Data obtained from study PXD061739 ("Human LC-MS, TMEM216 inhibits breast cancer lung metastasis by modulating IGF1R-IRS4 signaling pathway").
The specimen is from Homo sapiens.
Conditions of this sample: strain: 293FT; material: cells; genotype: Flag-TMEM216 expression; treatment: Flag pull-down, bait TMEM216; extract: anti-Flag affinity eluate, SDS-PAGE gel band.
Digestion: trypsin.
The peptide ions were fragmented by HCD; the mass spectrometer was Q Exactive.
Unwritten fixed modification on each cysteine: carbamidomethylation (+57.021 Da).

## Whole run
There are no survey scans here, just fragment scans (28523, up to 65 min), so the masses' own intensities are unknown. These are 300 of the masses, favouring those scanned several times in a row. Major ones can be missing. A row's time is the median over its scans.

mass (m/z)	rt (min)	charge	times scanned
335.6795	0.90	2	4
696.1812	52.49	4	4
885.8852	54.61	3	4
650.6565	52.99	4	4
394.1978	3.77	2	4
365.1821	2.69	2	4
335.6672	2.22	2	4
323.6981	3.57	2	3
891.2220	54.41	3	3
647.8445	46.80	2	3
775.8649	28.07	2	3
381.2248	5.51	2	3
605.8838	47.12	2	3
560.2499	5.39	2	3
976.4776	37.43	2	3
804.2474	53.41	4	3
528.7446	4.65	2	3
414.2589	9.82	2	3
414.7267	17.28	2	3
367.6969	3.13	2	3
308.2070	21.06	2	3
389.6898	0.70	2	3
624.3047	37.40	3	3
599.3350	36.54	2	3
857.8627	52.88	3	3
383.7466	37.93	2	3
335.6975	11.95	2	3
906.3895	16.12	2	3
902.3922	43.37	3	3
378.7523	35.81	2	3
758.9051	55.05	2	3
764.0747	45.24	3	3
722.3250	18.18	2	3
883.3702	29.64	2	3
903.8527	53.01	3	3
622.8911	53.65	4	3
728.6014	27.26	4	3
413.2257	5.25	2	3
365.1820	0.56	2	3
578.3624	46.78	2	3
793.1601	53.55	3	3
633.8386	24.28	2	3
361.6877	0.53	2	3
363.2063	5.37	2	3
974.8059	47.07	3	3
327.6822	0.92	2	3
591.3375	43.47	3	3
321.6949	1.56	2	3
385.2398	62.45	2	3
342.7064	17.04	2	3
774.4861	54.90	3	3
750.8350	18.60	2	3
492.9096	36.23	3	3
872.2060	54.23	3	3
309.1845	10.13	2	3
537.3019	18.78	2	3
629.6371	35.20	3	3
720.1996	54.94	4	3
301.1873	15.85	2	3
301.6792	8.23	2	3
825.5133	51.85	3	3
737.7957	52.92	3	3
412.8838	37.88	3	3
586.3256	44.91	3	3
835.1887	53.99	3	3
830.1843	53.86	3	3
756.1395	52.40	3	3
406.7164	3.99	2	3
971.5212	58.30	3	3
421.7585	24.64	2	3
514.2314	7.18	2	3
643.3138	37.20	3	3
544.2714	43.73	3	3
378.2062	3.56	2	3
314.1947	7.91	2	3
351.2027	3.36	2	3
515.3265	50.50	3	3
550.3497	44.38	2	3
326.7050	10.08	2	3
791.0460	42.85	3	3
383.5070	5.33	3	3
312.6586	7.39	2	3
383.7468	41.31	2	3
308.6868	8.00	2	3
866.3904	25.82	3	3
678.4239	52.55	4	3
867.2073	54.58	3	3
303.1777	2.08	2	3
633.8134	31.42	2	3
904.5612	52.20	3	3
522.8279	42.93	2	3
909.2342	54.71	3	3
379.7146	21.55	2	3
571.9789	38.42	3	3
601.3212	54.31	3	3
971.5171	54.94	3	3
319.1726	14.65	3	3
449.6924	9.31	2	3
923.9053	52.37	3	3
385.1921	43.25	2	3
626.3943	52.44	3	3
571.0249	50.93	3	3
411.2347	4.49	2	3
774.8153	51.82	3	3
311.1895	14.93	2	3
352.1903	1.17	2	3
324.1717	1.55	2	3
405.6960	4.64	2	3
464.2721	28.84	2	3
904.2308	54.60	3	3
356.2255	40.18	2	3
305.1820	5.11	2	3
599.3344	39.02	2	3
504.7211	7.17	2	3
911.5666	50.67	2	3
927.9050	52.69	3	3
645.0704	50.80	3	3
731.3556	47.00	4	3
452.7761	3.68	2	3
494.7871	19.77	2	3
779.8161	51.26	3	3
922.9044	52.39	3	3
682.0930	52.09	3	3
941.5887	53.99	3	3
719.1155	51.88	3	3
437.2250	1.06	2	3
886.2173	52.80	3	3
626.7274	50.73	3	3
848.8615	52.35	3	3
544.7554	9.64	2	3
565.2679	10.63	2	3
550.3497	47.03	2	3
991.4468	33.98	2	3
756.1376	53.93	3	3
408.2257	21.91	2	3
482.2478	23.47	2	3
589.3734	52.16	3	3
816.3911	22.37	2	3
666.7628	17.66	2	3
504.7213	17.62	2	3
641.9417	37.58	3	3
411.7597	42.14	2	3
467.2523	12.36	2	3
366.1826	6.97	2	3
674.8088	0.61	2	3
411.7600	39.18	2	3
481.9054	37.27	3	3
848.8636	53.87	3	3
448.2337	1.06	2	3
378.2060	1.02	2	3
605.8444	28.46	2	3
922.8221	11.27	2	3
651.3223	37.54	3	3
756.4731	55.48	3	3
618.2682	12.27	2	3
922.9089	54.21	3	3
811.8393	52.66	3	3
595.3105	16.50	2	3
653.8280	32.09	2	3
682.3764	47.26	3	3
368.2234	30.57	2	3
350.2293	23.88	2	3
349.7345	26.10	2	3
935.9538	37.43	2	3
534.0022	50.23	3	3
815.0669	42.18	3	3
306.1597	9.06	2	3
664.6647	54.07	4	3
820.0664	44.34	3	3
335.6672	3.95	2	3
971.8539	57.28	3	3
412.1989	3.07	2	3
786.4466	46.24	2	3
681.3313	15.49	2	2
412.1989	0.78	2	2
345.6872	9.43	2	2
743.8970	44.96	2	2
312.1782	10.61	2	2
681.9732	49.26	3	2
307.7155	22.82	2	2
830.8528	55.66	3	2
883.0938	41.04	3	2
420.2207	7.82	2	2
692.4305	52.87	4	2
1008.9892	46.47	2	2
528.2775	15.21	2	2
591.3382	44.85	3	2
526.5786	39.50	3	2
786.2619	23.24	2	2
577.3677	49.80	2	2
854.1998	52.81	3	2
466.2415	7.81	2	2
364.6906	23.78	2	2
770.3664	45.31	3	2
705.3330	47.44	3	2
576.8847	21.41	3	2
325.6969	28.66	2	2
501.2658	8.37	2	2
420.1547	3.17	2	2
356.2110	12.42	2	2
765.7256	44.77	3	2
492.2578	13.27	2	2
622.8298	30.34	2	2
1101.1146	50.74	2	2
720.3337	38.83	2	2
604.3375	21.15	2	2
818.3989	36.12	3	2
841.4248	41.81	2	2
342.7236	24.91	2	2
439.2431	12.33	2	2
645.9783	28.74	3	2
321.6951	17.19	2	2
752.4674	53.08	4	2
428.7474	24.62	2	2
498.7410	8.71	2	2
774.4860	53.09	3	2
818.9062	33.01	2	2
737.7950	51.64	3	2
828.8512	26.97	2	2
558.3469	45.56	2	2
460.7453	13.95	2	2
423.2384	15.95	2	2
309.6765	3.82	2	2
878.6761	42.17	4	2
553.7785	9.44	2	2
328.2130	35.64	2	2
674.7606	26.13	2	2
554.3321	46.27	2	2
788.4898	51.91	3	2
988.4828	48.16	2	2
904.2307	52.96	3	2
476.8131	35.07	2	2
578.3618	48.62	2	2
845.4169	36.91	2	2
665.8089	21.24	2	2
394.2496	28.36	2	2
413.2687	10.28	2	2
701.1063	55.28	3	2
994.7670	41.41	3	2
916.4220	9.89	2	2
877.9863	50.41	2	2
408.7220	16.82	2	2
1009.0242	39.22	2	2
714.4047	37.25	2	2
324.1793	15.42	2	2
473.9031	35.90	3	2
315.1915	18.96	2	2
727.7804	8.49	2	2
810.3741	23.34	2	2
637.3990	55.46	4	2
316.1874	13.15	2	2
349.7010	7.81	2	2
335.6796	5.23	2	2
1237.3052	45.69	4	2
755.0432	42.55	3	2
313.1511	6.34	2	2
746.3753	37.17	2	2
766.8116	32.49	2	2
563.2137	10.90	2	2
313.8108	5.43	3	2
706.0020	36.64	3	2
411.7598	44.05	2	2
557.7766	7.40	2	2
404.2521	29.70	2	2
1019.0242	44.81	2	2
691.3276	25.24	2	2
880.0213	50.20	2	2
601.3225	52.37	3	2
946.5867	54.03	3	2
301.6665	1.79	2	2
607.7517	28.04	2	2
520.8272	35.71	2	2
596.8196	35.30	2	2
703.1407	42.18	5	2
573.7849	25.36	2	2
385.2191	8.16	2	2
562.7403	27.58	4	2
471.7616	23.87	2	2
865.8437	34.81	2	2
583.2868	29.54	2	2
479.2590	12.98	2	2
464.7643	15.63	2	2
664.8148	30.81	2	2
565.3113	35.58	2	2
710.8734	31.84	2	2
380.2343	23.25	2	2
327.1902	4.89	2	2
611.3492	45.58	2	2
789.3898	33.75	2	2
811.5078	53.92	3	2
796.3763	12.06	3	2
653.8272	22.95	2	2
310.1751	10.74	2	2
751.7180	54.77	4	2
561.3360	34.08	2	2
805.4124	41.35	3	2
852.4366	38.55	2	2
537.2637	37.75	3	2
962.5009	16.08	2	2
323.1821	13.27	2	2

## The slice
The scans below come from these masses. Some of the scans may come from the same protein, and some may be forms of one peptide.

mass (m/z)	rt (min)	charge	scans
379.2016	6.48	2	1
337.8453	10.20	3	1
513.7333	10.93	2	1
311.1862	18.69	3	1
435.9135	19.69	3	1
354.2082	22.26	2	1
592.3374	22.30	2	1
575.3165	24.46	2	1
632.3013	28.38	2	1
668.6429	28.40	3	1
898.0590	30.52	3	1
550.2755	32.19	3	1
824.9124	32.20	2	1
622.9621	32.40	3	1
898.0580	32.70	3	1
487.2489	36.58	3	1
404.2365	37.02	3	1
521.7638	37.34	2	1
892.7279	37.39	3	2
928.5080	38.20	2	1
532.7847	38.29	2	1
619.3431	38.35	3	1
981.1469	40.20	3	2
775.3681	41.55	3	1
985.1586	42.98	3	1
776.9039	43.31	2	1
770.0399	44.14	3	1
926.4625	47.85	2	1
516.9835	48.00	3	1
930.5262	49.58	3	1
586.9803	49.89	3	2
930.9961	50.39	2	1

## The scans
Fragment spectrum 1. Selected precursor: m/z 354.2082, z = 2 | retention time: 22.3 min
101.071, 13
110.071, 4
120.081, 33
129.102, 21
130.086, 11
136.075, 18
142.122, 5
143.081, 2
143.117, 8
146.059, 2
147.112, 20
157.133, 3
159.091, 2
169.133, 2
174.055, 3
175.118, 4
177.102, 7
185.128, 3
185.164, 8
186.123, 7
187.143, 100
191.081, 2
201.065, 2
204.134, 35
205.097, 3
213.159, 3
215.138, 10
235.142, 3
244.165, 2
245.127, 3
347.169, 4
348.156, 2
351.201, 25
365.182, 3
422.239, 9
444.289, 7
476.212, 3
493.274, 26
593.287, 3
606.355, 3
Candidate peptides:
#1 TLAAFGK (0.99)
Fragment assignments:
120.08: imm. F
129.10: y1-18
130.09: y1-17
143.08: int. AA
147.11: y1
157.13: int. LA-28
177.10: int. FG-28
185.13: int. LA
186.12: y2-18
187.14: a2
204.13: y2
205.10: int. FG
215.14: b2
347.17: int. AAFG
351.20: y3
422.24: y4
493.27: y5
606.36: y6

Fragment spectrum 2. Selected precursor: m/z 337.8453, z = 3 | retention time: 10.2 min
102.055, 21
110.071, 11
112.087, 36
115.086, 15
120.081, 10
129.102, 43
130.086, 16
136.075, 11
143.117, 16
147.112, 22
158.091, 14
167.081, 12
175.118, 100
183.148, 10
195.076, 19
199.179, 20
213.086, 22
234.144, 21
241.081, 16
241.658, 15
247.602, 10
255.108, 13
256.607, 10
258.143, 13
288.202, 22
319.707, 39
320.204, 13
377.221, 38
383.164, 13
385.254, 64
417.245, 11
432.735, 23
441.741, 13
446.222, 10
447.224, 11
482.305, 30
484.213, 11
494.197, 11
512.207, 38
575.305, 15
Candidate peptides:
#1 EEDRPPLR (0.99)
Fragment assignments:
102.06: a1
112.09: imm. R-17
158.09: y1-17
175.12: y1
241.08: b2-18
241.66: y4^2
256.61: b4-18^2
288.20: y2
319.71: y5^2
377.22: y6^2
385.25: y3
432.74: y7-18^2
441.74: y7^2
482.31: y4
512.21: b4-18

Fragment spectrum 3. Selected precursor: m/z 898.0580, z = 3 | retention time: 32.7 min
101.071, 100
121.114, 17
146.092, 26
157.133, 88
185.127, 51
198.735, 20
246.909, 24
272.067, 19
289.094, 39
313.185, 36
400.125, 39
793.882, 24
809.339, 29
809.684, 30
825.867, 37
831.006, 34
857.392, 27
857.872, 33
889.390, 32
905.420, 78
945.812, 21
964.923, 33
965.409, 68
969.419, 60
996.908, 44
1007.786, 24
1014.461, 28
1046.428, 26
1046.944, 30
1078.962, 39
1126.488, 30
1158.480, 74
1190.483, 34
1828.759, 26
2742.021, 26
Candidate peptides:
#1 LAQCQVYDM(ox)RPETDPQSM(ox)FGMR (0.40)
#2 LAQCQVYDM(ox)RPETDPQSMFGM(ox)R (0.20)
Too few site-determining ions to place the modification firmly.
Fragment assignments (first sequence):
101.07: imm. Q
157.13: a2
185.13: b2
313.19: b3
825.87: y14-64^2
857.87: y14^2
905.42: y8-64
969.42: y8
996.91: y16^2
1158.48: y19-64^2
1190.48: y19^2

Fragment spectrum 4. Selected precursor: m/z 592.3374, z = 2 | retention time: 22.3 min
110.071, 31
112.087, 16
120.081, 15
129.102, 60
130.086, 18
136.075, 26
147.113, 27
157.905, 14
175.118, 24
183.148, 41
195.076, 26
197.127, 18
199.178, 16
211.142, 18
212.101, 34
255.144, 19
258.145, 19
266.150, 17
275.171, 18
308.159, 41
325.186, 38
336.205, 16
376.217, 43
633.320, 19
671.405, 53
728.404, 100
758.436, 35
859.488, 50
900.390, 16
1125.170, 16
Candidate peptides:
#1 NPITSPVVTQK (0.99)
Fragment assignments:
129.10: y1-18
130.09: y1-17
147.11: y1
183.15: int. PI-28
195.08: b2-17
197.13: int. PV
211.14: int. PI
212.10: b2
258.15: y2-17
275.17: y2
308.16: b3-17
325.19: b3
336.21: y6^2
376.22: y3
671.41: y6
758.44: y7
859.49: y8

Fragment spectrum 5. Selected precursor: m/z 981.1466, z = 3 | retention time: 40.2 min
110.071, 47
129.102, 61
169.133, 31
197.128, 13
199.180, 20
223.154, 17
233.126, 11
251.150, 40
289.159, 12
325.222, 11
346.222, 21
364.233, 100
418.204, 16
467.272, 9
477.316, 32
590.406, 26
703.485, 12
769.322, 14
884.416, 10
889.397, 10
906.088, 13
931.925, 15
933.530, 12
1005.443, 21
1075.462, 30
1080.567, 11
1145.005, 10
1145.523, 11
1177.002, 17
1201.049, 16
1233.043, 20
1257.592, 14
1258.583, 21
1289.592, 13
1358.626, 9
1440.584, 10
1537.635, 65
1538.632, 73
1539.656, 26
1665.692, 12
Candidate peptides:
#1 LLHLLLDDM(ox)PVKPYSDGEGGIEDENR (0.90)
Fragment assignments:
110.07: imm. H
169.13: int. PV-28
197.13: int. PV
199.18: a2
223.15: int. LH-28
251.15: int. LH
289.16: y2
325.22: int. PVK
346.22: b3-18
364.23: b3
418.20: y3
467.27: b8^2
477.32: b4
590.41: b5
703.49: b6
769.32: y14^2
889.40: y8
933.53: b8
1075.46: y10
1080.57: b9
1201.05: y22-64^2
1233.04: y22^2
1257.59: y23-64^2
1289.59: y23^2
1440.58: y13
1537.64: y14
1538.63: y14 M+1

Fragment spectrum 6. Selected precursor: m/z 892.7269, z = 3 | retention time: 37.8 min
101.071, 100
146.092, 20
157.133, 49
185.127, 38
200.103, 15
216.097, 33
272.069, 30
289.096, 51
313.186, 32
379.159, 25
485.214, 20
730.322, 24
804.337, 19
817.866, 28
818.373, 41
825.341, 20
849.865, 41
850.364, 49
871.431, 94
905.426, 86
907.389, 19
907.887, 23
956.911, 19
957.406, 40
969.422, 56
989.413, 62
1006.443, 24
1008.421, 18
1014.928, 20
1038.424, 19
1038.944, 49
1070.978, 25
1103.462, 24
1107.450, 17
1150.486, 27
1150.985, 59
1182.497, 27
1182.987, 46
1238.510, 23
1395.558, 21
Candidate peptides:
#1 LAQCQVYDMRPETDPQSM(ox)FGMR (0.40)
#2 LAQCQVYDMRPETDPQSMFGM(ox)R (0.20)
Too few site-determining ions to place the modification firmly.
Fragment assignments (first sequence):
101.07: imm. Q
157.13: a2
185.13: b2
313.19: b3
485.21: y8^2
817.87: y14-64^2
818.37: y14-64^2 M+1
849.87: y14^2
850.36: y14^2 M+1
905.43: y8-64
907.39: y15^2
907.89: y15^2 M+1
969.42: y8
1150.49: y19-64^2
1150.99: y19-64^2 M+1
1182.50: y19^2

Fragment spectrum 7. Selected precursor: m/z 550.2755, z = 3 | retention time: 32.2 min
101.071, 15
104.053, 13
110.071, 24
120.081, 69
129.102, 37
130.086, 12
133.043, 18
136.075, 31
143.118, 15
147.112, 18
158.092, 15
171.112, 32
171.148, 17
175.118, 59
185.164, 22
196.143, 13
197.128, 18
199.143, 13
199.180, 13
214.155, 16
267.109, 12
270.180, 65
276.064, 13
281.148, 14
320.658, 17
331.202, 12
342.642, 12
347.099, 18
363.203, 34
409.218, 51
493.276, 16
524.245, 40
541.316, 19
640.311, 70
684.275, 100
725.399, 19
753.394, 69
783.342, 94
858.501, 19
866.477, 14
Candidate peptides:
#1 LLHEM(ox)ILVCDAYR (0.99)
Fragment assignments:
104.05: imm. M
110.07: imm. H
133.04: imm. C(cam)
136.08: imm. Y
158.09: y1-17
175.12: y1
199.18: a2
267.11: int. HE
276.06: int. CD
320.66: b5^2
342.64: y5^2
347.10: int. CDA
409.22: y3
493.28: b4
524.25: y4
640.31: b5
684.28: y5
725.40: a6
753.39: b6
783.34: y6
866.48: b7

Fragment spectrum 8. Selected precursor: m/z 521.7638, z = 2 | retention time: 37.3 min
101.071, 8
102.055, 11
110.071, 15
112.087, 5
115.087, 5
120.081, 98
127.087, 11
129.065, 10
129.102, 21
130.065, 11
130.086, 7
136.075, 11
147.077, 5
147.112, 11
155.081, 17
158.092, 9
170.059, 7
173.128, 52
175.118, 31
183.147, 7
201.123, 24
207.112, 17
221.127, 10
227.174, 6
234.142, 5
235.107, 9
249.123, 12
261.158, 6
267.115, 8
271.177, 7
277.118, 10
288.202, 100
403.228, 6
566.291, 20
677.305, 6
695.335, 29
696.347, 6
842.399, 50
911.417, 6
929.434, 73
Candidate peptides:
#1 ISFEYDLR (0.99)
Fragment assignments:
102.06: imm. E
112.09: imm. R-17
120.08: imm. F
136.08: imm. Y
158.09: y1-17
173.13: a2
175.12: y1
201.12: b2
207.11: int. SF-28
235.11: int. SF
249.12: int. FE-28
271.18: y2-17
277.12: int. FE
288.20: y2
403.23: y3
566.29: y4
695.34: y5
842.40: y6
911.42: y7-18
929.43: y7

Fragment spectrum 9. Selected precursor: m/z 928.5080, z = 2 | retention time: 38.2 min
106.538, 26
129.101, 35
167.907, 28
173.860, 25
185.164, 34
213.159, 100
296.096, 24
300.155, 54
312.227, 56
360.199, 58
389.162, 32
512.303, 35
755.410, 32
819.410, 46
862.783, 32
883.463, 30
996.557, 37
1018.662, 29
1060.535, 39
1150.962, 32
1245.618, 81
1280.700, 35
Candidate peptides:
#1 VLVAEVNALQGM(ox)AAIGQR (0.90)
Fragment assignments:
185.16: a2
213.16: b2
300.16: int. VAE
312.23: b3
360.20: y3
512.30: b5
755.41: y8-64
819.41: y8
996.56: y10-64
1060.54: y10
1245.62: y12
1280.70: y13-64

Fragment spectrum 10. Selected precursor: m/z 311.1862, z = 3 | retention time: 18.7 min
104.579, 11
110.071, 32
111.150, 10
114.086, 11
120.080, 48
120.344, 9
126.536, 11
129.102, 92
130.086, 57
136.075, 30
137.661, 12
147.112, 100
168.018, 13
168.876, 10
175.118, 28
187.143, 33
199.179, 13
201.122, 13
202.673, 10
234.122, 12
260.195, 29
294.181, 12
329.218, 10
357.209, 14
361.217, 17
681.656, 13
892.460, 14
Candidate peptides:
#1 KEVSDLIK (0.70)
Fragment assignments:
129.10: y1-18
130.09: y1-17
147.11: y1
187.14: y3^2
260.20: y2
329.22: a3
357.21: b3

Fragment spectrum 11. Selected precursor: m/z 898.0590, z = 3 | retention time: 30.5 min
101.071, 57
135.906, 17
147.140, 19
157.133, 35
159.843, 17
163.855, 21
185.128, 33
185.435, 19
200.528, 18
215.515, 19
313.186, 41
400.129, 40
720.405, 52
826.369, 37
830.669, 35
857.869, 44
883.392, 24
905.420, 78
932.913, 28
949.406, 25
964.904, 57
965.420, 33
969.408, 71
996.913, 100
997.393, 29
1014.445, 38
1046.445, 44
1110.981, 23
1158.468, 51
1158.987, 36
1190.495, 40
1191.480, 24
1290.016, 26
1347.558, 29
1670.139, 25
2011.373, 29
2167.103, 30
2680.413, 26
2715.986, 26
Candidate peptides:
#1 LAQCQVYDMRPETDPQSM(ox)FGM(ox)R (0.25)
#2 LAQCQVYDM(ox)RPETDPQSM(ox)FGMR (0.20)
#3 LAQCQVYDM(ox)RPETDPQSMFGM(ox)R (0.10)
Too few site-determining ions to place the modification firmly.
Fragment assignments (first sequence):
101.07: imm. Q
157.13: a2
185.13: b2
313.19: b3
857.87: y14^2
996.91: y16^2
1014.45: y17-64^2
1046.45: y17^2
1190.50: y19^2

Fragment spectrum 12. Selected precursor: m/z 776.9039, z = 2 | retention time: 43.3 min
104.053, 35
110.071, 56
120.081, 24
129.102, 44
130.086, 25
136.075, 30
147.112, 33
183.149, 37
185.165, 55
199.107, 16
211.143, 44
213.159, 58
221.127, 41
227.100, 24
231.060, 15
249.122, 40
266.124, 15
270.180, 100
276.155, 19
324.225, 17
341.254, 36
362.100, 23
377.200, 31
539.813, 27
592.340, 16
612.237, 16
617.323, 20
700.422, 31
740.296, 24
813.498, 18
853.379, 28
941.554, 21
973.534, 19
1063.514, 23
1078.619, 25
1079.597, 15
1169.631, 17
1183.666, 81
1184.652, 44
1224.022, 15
Candidate peptides:
#1 DDMIHQLPLLTEK (0.99)
Fragment assignments:
104.05: imm. M
110.07: imm. H
129.10: y1-18
130.09: y1-17
147.11: y1
231.06: b2
276.16: y2
324.23: int. LPL
362.10: b3
377.20: y3
539.81: y9^2
612.24: b5
700.42: y6
740.30: b6
813.50: y7
853.38: b7
941.55: y8
1063.51: b9
1078.62: y9

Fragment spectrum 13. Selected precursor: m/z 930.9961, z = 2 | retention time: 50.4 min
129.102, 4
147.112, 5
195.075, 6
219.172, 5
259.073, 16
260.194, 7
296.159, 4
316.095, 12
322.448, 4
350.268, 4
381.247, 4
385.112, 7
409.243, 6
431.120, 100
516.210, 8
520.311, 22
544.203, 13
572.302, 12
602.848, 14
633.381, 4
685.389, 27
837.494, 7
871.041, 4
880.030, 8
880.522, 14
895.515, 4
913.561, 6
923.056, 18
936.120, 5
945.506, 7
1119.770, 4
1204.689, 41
Candidate peptides:
#1 (pyro)-QM(ox)GDLLPPTIYIPYLK (0.99)
Fragment assignments:
129.10: y1-18
147.11: y1
195.08: b2-64
259.07: b2
260.19: y2
296.16: int. PPT
316.10: b3
409.24: int. LPPT
431.12: b4
516.21: a5
520.31: y4
544.20: b5
572.30: int. PPTIY
602.85: y10^2
685.39: int. PPTIYI
1204.69: y10

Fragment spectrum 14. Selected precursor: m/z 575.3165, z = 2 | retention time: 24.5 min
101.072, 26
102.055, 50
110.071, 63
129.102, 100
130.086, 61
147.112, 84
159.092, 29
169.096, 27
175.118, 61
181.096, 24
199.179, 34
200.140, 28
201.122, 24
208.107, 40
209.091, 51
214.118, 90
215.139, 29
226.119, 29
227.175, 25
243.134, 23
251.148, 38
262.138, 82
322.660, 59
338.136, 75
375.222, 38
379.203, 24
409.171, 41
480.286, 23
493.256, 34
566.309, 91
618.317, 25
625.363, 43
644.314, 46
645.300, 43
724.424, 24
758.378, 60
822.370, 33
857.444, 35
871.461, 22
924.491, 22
Candidate peptides:
#1 QPEAVHLLDK (0.99)
Fragment assignments:
101.07: a1
102.06: imm. E
110.07: imm. H
129.10: y1-18
130.09: y1-17
147.11: y1
199.18: int. LL-28
208.11: b2-18
209.09: b2-17
226.12: b2
227.18: int. LL
251.15: int. HL
262.14: y2
322.66: b6-18^2
338.14: b3-17
375.22: y3
379.20: b7-18^2
409.17: b4-17
493.26: b9-18^2
566.31: precursor-18^2
625.36: y5
644.31: b6-18
645.30: b6-17
758.38: b7-17
871.46: b8-17

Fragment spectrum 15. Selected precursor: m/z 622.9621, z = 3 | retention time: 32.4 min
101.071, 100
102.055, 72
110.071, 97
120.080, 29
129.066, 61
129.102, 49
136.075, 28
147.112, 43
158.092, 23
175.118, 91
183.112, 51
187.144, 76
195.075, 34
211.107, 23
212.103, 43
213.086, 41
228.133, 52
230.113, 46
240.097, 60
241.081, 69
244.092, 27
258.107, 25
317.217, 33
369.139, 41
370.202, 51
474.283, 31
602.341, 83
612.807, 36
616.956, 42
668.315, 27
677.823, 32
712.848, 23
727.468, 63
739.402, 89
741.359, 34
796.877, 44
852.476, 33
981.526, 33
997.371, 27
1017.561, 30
Candidate peptides:
#1 QEQGAENEELHQLWR (0.99)
Fragment assignments:
101.07: a1
102.06: imm. E
110.07: imm. H
129.07: int. GA
158.09: y1-17
175.12: y1
230.11: a2
240.10: b2-18
241.08: b2-17
244.09: int. EN
258.11: b2
369.14: b3-17
370.20: y5^2
474.28: y3
602.34: y4
612.81: y9^2
616.96: precursor-18^3
668.32: y10-18^2
712.85: y11^2
739.40: y5
741.36: y12^2
796.88: y13-17^2
852.48: y6
981.53: y7
997.37: b9-18

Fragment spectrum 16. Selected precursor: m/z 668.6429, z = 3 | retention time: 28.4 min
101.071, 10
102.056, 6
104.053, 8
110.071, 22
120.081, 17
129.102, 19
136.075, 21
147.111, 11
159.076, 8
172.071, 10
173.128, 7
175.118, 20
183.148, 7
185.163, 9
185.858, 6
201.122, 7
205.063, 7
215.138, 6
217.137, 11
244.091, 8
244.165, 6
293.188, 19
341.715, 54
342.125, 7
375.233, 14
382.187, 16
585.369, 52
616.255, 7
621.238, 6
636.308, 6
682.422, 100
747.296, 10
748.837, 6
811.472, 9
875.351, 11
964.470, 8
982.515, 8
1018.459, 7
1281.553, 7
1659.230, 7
Candidate peptides:
#1 MIHM(ox)SMQM(ox)GNEPPISLR (0.85)
#2 MIHMSM(ox)QM(ox)GNEPPISLR (0.10)
Too few site-determining ions to place the modification firmly.
Fragment assignments (first sequence):
101.07: imm. Q
102.06: imm. E
104.05: imm. M
110.07: imm. H
172.07: int. GN
173.13: int. IS-28
175.12: y1
201.12: int. IS
205.06: int. M(ox)G
217.14: a2
244.09: int. NE
293.19: y5^2
341.72: y6^2
375.23: y3
382.19: b3
585.37: y5
616.26: b5
682.42: y6
747.30: b6
811.47: y7
875.35: b7
982.52: y9

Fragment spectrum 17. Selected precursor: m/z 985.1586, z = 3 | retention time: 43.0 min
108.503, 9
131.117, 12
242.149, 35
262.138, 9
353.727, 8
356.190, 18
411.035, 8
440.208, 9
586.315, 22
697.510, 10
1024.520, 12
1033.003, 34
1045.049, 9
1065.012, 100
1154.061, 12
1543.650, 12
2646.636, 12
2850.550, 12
Candidate peptides:
#1 LQNVEQLPPDEIKELCQSVM(ox)PAGVDK (0.60)
Fragment assignments:
242.15: b2
262.14: y2
356.19: b3
440.21: int. PAGVD
586.32: y6
1033.00: y19-64^2
1065.01: y19^2

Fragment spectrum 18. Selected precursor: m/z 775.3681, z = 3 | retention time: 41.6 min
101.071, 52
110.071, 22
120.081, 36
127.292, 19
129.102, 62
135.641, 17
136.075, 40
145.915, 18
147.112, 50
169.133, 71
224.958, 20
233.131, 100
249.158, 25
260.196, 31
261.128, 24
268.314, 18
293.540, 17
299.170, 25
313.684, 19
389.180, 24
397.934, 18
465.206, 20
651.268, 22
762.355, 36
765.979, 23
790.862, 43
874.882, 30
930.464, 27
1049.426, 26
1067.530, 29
Candidate peptides:
#1 M(ox)LQGLANGPQCAHYCFSLLK (0.90)
Fragment assignments:
101.07: imm. Q
110.07: imm. H
120.08: imm. F
129.10: y1-18
136.08: imm. Y
147.11: y1
233.13: a2
260.20: y2
261.13: b2
299.17: int. LQG
389.18: b3
762.36: y12^2
790.86: y13^2
874.88: y15-17^2
930.46: y7
1067.53: y8

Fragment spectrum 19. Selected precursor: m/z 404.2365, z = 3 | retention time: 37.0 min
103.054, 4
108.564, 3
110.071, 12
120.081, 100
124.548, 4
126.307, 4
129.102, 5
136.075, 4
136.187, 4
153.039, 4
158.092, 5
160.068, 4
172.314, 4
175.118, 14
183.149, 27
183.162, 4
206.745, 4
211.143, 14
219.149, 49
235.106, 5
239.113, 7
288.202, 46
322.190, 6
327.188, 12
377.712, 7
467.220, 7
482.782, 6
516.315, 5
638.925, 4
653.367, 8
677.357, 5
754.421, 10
Candidate peptides:
#1 FVPLTHLDLR (0.99)
Fragment assignments:
110.07: imm. H
120.08: imm. F
158.09: y1-17
175.12: y1
183.15: int. PL-28
211.14: int. PL
219.15: a2
239.11: int. TH
288.20: y2
322.19: y8^3
327.19: y5^2
377.71: y6^2
467.22: int. THLD
482.78: y8^2
516.32: y4
653.37: y5
677.36: int. PLTHLD
754.42: y6

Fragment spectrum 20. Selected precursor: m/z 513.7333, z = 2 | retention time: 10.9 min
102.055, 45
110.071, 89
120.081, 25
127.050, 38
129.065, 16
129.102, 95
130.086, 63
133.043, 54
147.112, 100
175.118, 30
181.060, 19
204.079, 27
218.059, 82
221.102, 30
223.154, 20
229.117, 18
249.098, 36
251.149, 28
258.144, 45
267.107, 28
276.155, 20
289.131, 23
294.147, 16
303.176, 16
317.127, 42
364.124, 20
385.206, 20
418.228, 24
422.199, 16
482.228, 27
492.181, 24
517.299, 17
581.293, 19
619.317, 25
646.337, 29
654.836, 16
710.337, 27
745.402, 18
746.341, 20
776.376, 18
Candidate peptides:
#1 CGVEVTSM(ox)K (0.99)
Fragment assignments:
102.06: imm. E
129.10: y1-18
130.09: y1-17
133.04: a1
147.11: y1
218.06: b2
289.13: a3
294.15: y2
317.13: b3
385.21: int. GVEV
418.23: y4-64
482.23: y4
517.30: y5-64
581.29: y5
646.34: y6-64
710.34: y6
745.40: y7-64

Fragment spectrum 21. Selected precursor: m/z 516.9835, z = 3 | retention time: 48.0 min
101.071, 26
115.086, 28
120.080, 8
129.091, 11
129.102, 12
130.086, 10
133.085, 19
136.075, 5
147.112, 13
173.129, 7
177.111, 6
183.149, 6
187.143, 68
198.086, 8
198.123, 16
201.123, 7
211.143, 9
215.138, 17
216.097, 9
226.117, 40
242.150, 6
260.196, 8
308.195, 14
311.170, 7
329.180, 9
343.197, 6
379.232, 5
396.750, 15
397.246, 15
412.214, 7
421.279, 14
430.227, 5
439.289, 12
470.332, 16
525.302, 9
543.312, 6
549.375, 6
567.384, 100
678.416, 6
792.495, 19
Candidate peptides:
#1 TLQSLLTPQPPLLK (0.99)
Fragment assignments:
101.07: imm. Q
129.10: y1-18
130.09: y1-17
147.11: y1
173.13: int. SL-28
183.15: int. PL-28
187.14: y3^2
198.09: int. QS-18
198.12: int. PQ-28
201.12: int. SL
211.14: int. PL
215.14: b2
216.10: int. QS
226.12: int. PQ
242.15: int. LQ
260.20: y2
308.20: int. PPL
311.17: int. LQS-18
329.18: int. LQS
343.20: b3
396.75: y7^2
412.21: b4-18
421.28: int. PPLL
430.23: b4
470.33: y4
525.30: b5-18
543.31: b5
567.38: y5
678.42: y6-17
792.50: y7

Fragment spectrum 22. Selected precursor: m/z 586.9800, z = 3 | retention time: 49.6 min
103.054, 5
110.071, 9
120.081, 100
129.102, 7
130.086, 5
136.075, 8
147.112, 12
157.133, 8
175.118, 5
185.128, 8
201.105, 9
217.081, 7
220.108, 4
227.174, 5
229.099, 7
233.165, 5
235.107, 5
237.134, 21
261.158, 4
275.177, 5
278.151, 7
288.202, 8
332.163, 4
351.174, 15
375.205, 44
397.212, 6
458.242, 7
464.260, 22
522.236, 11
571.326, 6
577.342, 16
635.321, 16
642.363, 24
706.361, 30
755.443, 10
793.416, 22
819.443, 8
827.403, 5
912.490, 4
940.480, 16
Candidate peptides:
#1 VHNLITDFLALM(ox)PMK (0.99)
Fragment assignments:
110.07: imm. H
120.08: imm. F
129.10: y1-18
130.09: y1-17
147.11: y1
157.13: int. LA-28
185.13: int. LA
201.11: int. PM-28
217.08: int. TD
227.17: int. LI
229.10: int. PM
233.17: int. FL-28
237.13: b2
261.16: int. FL
278.15: y2
332.16: int. ALM(ox)
351.17: b3
375.21: y3
397.21: b7^2
458.24: y4-64
464.26: b4
522.24: y4
571.33: y5-64
577.34: b5
635.32: y5
642.36: y6-64
706.36: y6
755.44: y7-64
793.42: b7
819.44: y7
912.49: a8
940.48: b8

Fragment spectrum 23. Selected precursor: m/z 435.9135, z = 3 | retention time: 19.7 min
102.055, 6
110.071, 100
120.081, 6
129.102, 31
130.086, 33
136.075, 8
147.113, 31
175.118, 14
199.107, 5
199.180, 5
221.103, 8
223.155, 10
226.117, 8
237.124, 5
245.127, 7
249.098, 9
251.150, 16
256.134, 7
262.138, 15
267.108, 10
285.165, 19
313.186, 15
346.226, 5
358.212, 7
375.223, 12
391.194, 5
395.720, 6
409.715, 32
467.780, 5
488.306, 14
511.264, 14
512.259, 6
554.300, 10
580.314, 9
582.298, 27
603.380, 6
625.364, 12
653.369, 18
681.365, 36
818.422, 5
Relative to scan 14, the neutral mass is about 156.10 Da heavier. Shared peaks include scan 14's y1, y2, y3 and y5.
Candidate peptides:
#1 RQPEAVHLLDK (0.99)
Fragment assignments:
102.06: imm. E
110.07: imm. H
129.10: y1-18
130.09: y1-17
147.11: y1
223.16: int. HL-28
226.12: int. QP
251.15: int. HL
256.13: b4^2
262.14: y2
285.17: b2
313.19: y5^2
375.22: y3
409.72: b7^2
488.31: y4
511.26: b4
554.30: a5
580.31: b10^2
582.30: b5
625.36: y5
653.37: precursor^2
681.37: b6
818.42: b7

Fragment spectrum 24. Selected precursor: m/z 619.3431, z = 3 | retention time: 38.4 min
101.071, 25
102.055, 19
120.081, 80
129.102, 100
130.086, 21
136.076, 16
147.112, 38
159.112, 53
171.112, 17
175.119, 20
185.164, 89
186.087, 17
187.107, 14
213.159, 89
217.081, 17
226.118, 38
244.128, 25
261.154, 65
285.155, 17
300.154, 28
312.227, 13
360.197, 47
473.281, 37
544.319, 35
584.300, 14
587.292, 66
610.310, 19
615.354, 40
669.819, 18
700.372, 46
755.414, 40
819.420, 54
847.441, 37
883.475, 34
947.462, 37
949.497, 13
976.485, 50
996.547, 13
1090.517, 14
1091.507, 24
The same neutral mass as scan 9, at another charge and at about the same time. The peaks in common include that scan's b2, b3, y3 and y8.
Candidate peptides:
#1 VLVAEVNALQGM(ox)AAIGQR (0.99)
Fragment assignments:
101.07: imm. Q
102.06: imm. E
175.12: y1
185.16: a2
213.16: b2
285.16: int. VNA
300.15: int. VAE
312.23: b3
360.20: y3
473.28: y4
544.32: y5
615.35: y6
755.41: y8-64
819.42: y8
883.48: y9-64
947.46: y9

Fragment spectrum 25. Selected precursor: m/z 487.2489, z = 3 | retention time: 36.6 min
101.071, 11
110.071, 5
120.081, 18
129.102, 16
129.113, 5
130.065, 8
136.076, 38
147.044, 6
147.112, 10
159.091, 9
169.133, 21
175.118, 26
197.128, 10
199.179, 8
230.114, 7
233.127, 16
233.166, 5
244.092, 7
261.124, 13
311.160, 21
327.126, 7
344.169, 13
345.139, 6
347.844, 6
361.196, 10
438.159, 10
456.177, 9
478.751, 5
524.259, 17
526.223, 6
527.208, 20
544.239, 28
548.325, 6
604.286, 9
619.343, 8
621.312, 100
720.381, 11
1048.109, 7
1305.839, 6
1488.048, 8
Candidate peptides:
#1 QDTQAPVVPYWR (0.99)
Fragment assignments:
101.07: a1
129.11: imm. R
136.08: imm. Y
159.09: imm. W
169.13: int. PV-28
175.12: y1
197.13: int. PV
230.11: int. TQ
233.13: int. PY-28
244.09: b2
261.12: int. PY
311.16: y4^2
327.13: b3-18
344.17: y2-17
345.14: b3
361.20: y2
524.26: y3
526.22: b5-18
527.21: b5-17
544.24: b5
604.29: y4-17
621.31: y4
720.38: y5

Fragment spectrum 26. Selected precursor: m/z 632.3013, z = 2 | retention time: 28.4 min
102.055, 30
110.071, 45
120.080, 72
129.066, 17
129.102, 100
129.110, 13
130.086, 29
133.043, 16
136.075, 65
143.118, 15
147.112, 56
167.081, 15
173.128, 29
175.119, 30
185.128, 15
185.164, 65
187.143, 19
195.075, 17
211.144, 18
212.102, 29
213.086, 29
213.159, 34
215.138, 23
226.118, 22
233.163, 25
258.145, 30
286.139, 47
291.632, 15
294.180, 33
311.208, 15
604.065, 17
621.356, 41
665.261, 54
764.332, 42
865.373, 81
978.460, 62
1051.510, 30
Candidate peptides:
#1 DGILTVSCENR (0.99)
Fragment assignments:
102.06: imm. E
133.04: imm. C(cam)
175.12: y1
258.15: a3
286.14: b3
665.26: y5
764.33: y6
865.37: y7
978.46: y8

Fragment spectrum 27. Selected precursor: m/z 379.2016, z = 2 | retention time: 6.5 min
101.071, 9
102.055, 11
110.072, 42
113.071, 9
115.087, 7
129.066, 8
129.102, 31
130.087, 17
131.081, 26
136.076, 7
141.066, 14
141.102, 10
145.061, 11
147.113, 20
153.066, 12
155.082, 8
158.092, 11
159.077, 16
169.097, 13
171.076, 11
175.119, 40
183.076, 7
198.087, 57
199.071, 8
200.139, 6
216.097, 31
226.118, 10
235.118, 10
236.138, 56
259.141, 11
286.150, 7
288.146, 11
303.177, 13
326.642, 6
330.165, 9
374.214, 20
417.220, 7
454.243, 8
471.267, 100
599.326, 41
Candidate peptides:
#1 ASGAPAGAR (0.99)
Fragment assignments:
101.07: int. GA-28
129.07: int. GA
131.08: a2
141.07: b2-18
141.10: int. AP-28
145.06: int. SG
158.09: y1-17
159.08: b2
169.10: int. AP
175.12: y1
198.09: b3-18
216.10: b3
226.12: int. GAP
236.14: y5^2
286.15: y3-17
303.18: y3
374.21: y4
454.24: y5-17
471.27: y5
599.33: y7

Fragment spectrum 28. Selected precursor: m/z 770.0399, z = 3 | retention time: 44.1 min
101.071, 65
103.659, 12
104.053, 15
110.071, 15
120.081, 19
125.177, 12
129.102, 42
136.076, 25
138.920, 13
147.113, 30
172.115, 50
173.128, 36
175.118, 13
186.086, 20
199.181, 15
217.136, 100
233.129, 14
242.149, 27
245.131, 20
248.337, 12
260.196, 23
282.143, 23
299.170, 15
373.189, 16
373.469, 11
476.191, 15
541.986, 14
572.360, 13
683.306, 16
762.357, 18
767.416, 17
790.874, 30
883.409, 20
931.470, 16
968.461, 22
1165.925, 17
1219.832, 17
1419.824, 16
Compared with scan 18, this peptide measures about 15.98 Da lighter. Shared peaks include scan 18's y1, y2, y12^2 and y13^2. Shifted by that mass: that scan's b3 to 373.19.
Candidate peptides:
#1 MLQGLANGPQCAHYCFSLLK (0.90)
Fragment assignments:
101.07: imm. Q
104.05: imm. M
110.07: imm. H
120.08: imm. F
129.10: y1-18
136.08: imm. Y
147.11: y1
186.09: int. QG
217.14: a2
242.15: int. LQ
245.13: b2
260.20: y2
299.17: int. LQG
373.19: b3
762.36: y12^2
767.42: y6
790.87: y13^2
883.41: y15^2
968.46: y17^2

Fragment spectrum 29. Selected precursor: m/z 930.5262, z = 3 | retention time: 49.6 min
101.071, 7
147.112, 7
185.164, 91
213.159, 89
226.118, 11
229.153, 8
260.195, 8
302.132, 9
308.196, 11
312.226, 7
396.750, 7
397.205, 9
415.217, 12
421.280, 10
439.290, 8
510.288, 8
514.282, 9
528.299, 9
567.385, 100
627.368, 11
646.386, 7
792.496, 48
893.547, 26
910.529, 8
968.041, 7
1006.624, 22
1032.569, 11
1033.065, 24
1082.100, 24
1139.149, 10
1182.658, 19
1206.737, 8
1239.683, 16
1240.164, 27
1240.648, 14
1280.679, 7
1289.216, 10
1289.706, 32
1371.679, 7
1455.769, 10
Relative to scan 21, the neutral mass is about 1240.63 Da heavier. The peaks in common include scan 21's y1, y2, y5, y7 and y7^2. Moved by the same mass: that scan's b2 to 1455.77 (b13 here).
Candidate peptides:
#1 VLVDSLVEDDRTLQSLLTPQPPLLK (0.99)
Fragment assignments:
101.07: imm. Q
147.11: y1
185.16: a2
213.16: b2
226.12: int. PQ
260.20: y2
302.13: int. VDS
308.20: int. PPL
312.23: b3
396.75: y7^2
415.22: int. LVDS
421.28: int. PPLL
514.28: b5
567.39: y5
627.37: b6
646.39: int. PQPPLL
792.50: y7
893.55: y8
910.53: y16^2
968.04: y17^2
1006.62: y9
1032.57: y18^2
1033.07: y18^2 M+1
1082.10: y19^2
1206.74: y11
1239.68: y22^2
1280.68: y23-17^2
1289.22: y23^2
1455.77: b13

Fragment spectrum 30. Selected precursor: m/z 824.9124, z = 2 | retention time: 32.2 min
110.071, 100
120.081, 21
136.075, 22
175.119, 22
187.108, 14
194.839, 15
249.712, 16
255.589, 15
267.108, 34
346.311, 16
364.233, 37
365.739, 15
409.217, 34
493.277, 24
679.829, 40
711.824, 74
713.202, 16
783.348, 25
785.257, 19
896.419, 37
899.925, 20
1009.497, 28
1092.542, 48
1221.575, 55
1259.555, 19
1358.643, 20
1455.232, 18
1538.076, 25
Same neutral mass as scan 7, at another charge and at about the same time. Shared peaks include scan 7's b4, y1, y3 and y6.
Candidate peptides:
#1 LLHEM(ox)ILVCDAYR (0.99)
Fragment assignments:
110.07: imm. H
136.08: imm. Y
175.12: y1
267.11: int. HE
364.23: b3
409.22: y3
493.28: b4
679.83: y11-64^2
711.82: y11^2
783.35: y6
896.42: y7
1009.50: y8
1092.54: y9-64
1358.64: y11-64

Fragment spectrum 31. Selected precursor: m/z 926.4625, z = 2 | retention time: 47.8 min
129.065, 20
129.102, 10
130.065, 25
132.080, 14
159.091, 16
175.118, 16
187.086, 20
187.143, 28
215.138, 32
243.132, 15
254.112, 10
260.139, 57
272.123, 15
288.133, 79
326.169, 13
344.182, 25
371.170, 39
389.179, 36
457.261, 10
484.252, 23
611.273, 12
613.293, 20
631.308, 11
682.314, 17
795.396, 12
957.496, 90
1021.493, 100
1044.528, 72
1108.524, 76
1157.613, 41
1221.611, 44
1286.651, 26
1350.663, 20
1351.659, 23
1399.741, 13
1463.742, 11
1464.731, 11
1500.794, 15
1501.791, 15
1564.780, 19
Candidate peptides:
#1 TWTLELSPELASM(ox)TTR (0.99)
Fragment assignments:
159.09: imm. W
175.12: y1
187.14: int. TL-28
215.14: int. TL
243.13: int. LE
260.14: a2
288.13: b2
326.17: int. TLE-18
344.18: int. TLE
371.17: b3-18
389.18: b3
457.26: int. TLEL
484.25: b4-18
611.27: y5
613.29: b5-18
631.31: b5
682.31: y6
795.40: y7
957.50: y9-64
1021.49: y9
1044.53: y10-64
1108.52: y10
1157.61: y11-64
1221.61: y11
1286.65: y12-64
1350.66: y12
1351.66: y12 M+1
1399.74: y13-64
1463.74: y13
1564.78: y14

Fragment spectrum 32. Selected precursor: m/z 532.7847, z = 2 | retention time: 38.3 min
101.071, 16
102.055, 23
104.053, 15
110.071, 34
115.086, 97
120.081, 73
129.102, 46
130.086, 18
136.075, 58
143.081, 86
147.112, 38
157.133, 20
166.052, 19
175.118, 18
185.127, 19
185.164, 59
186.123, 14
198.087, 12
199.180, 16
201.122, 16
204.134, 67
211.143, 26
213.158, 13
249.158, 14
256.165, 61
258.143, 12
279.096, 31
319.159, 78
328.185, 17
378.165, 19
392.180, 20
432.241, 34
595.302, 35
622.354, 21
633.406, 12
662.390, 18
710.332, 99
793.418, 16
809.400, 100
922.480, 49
Candidate peptides:
#1 AALVDYLDGK (0.99)
Fragment assignments:
115.09: a2
129.10: y1-18
130.09: y1-17
136.08: imm. Y
143.08: b2
147.11: y1
157.13: int. AL-28
185.13: int. AL
185.16: int. LV-28
186.12: y2-18
204.13: y2
213.16: int. LV
256.17: b3
279.10: int. DY
319.16: y3
328.19: int. LVD
378.17: int. VDY
392.18: int. DYL
432.24: y4
595.30: y5
710.33: y6
809.40: y7
922.48: y8

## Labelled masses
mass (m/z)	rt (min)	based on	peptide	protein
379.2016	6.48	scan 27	ASGAPAGAR	NOP14
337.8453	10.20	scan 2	EEDRPPLR	COPB1
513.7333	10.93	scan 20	CGVEVTSM(ox)K	ACSL1
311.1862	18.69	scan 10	KEVSDLIK (uncertain)	NUP205, if the peptide is right
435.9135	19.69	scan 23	RQPEAVHLLDK	NUP205
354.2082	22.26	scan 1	TLAAFGK	NUP205
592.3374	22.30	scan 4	NPITSPVVTQK	HMGCR
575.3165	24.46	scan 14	QPEAVHLLDK	NUP205
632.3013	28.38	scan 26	DGILTVSCENR	SLITRK5
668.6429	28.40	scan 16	MIHM(ox)SMQM(ox)GNEPPISLR (site uncertain)	NUP205
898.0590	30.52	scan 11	LAQCQVYDMRPETDPQSM(ox)FGM(ox)R (only a guess)	NUP205, if the peptide is right
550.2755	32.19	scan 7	LLHEM(ox)ILVCDAYR	COPB1
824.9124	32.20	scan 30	LLHEM(ox)ILVCDAYR	COPB1
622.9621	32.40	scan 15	QEQGAENEELHQLWR	SKIC3
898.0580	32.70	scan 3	LAQCQVYDM(ox)RPETDPQSM(ox)FGMR (only a guess)	NUP205, if the peptide is right
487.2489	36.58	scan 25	QDTQAPVVPYWR	NUP205
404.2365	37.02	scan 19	FVPLTHLDLR	SLITRK5 (or a close relative)
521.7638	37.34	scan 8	ISFEYDLR	CDC45
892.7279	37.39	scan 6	LAQCQVYDMRPETDPQSM(ox)FGMR (only a guess)	NUP205, if the peptide is right
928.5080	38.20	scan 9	VLVAEVNALQGM(ox)AAIGQR	NUP205
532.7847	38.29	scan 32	AALVDYLDGK	SKIC3
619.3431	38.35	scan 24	VLVAEVNALQGM(ox)AAIGQR	NUP205
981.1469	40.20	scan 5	LLHLLLDDM(ox)PVKPYSDGEGGIEDENR	NUP205
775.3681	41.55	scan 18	M(ox)LQGLANGPQCAHYCFSLLK	NUP205
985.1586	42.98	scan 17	LQNVEQLPPDEIKELCQSVM(ox)PAGVDK (uncertain)	NUP205, if the peptide is right
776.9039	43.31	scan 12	DDMIHQLPLLTEK	NUP205
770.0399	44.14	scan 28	MLQGLANGPQCAHYCFSLLK	NUP205
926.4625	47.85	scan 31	TWTLELSPELASM(ox)TTR	NUP205
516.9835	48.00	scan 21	TLQSLLTPQPPLLK	NUP205
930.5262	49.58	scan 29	VLVDSLVEDDRTLQSLLTPQPPLLK	NUP205
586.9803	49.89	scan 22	VHNLITDFLALM(ox)PMK	NUP205
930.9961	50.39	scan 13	(pyro)-QM(ox)GDLLPPTIYIPYLK	NUP205

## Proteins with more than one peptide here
- Scans 1, 5, 9, 12, 13, 14, 16, 18, 21, 22, 23, 24, 25, 28, 29 and 31: 14 peptides of Nuclear pore complex protein Nup205 (NUP205, Q92621). These scans cover residues 31-41, 157-172, 292-304, 392-406, 420-436, 500-535, 649-655, 1139-1164, 1235-1252, 1524-1548 and 1797-1808 of its 2012 residues. Scans 3, 6, 10, 11 and 17 may belong here too.
- Scans 2, 7 and 30: 2 peptides of Coatomer subunit beta (COPB1, P53618). These scans cover residues 94-106 and 536-543 of its 953 residues.
- Scans 15 and 32: 2 peptides of Superkiller complex protein 3 (SKIC3, Q6PGP7). These scans cover residues 147-161 and 682-691 of its 1564 residues.
- Scans 19 and 26: 2 peptides of SLIT and NTRK-like protein 5 (SLITRK5, O94991). These scans cover residues 58-68 and 199-208 of its 958 residues. 1 of the peptides could also come from a close relative.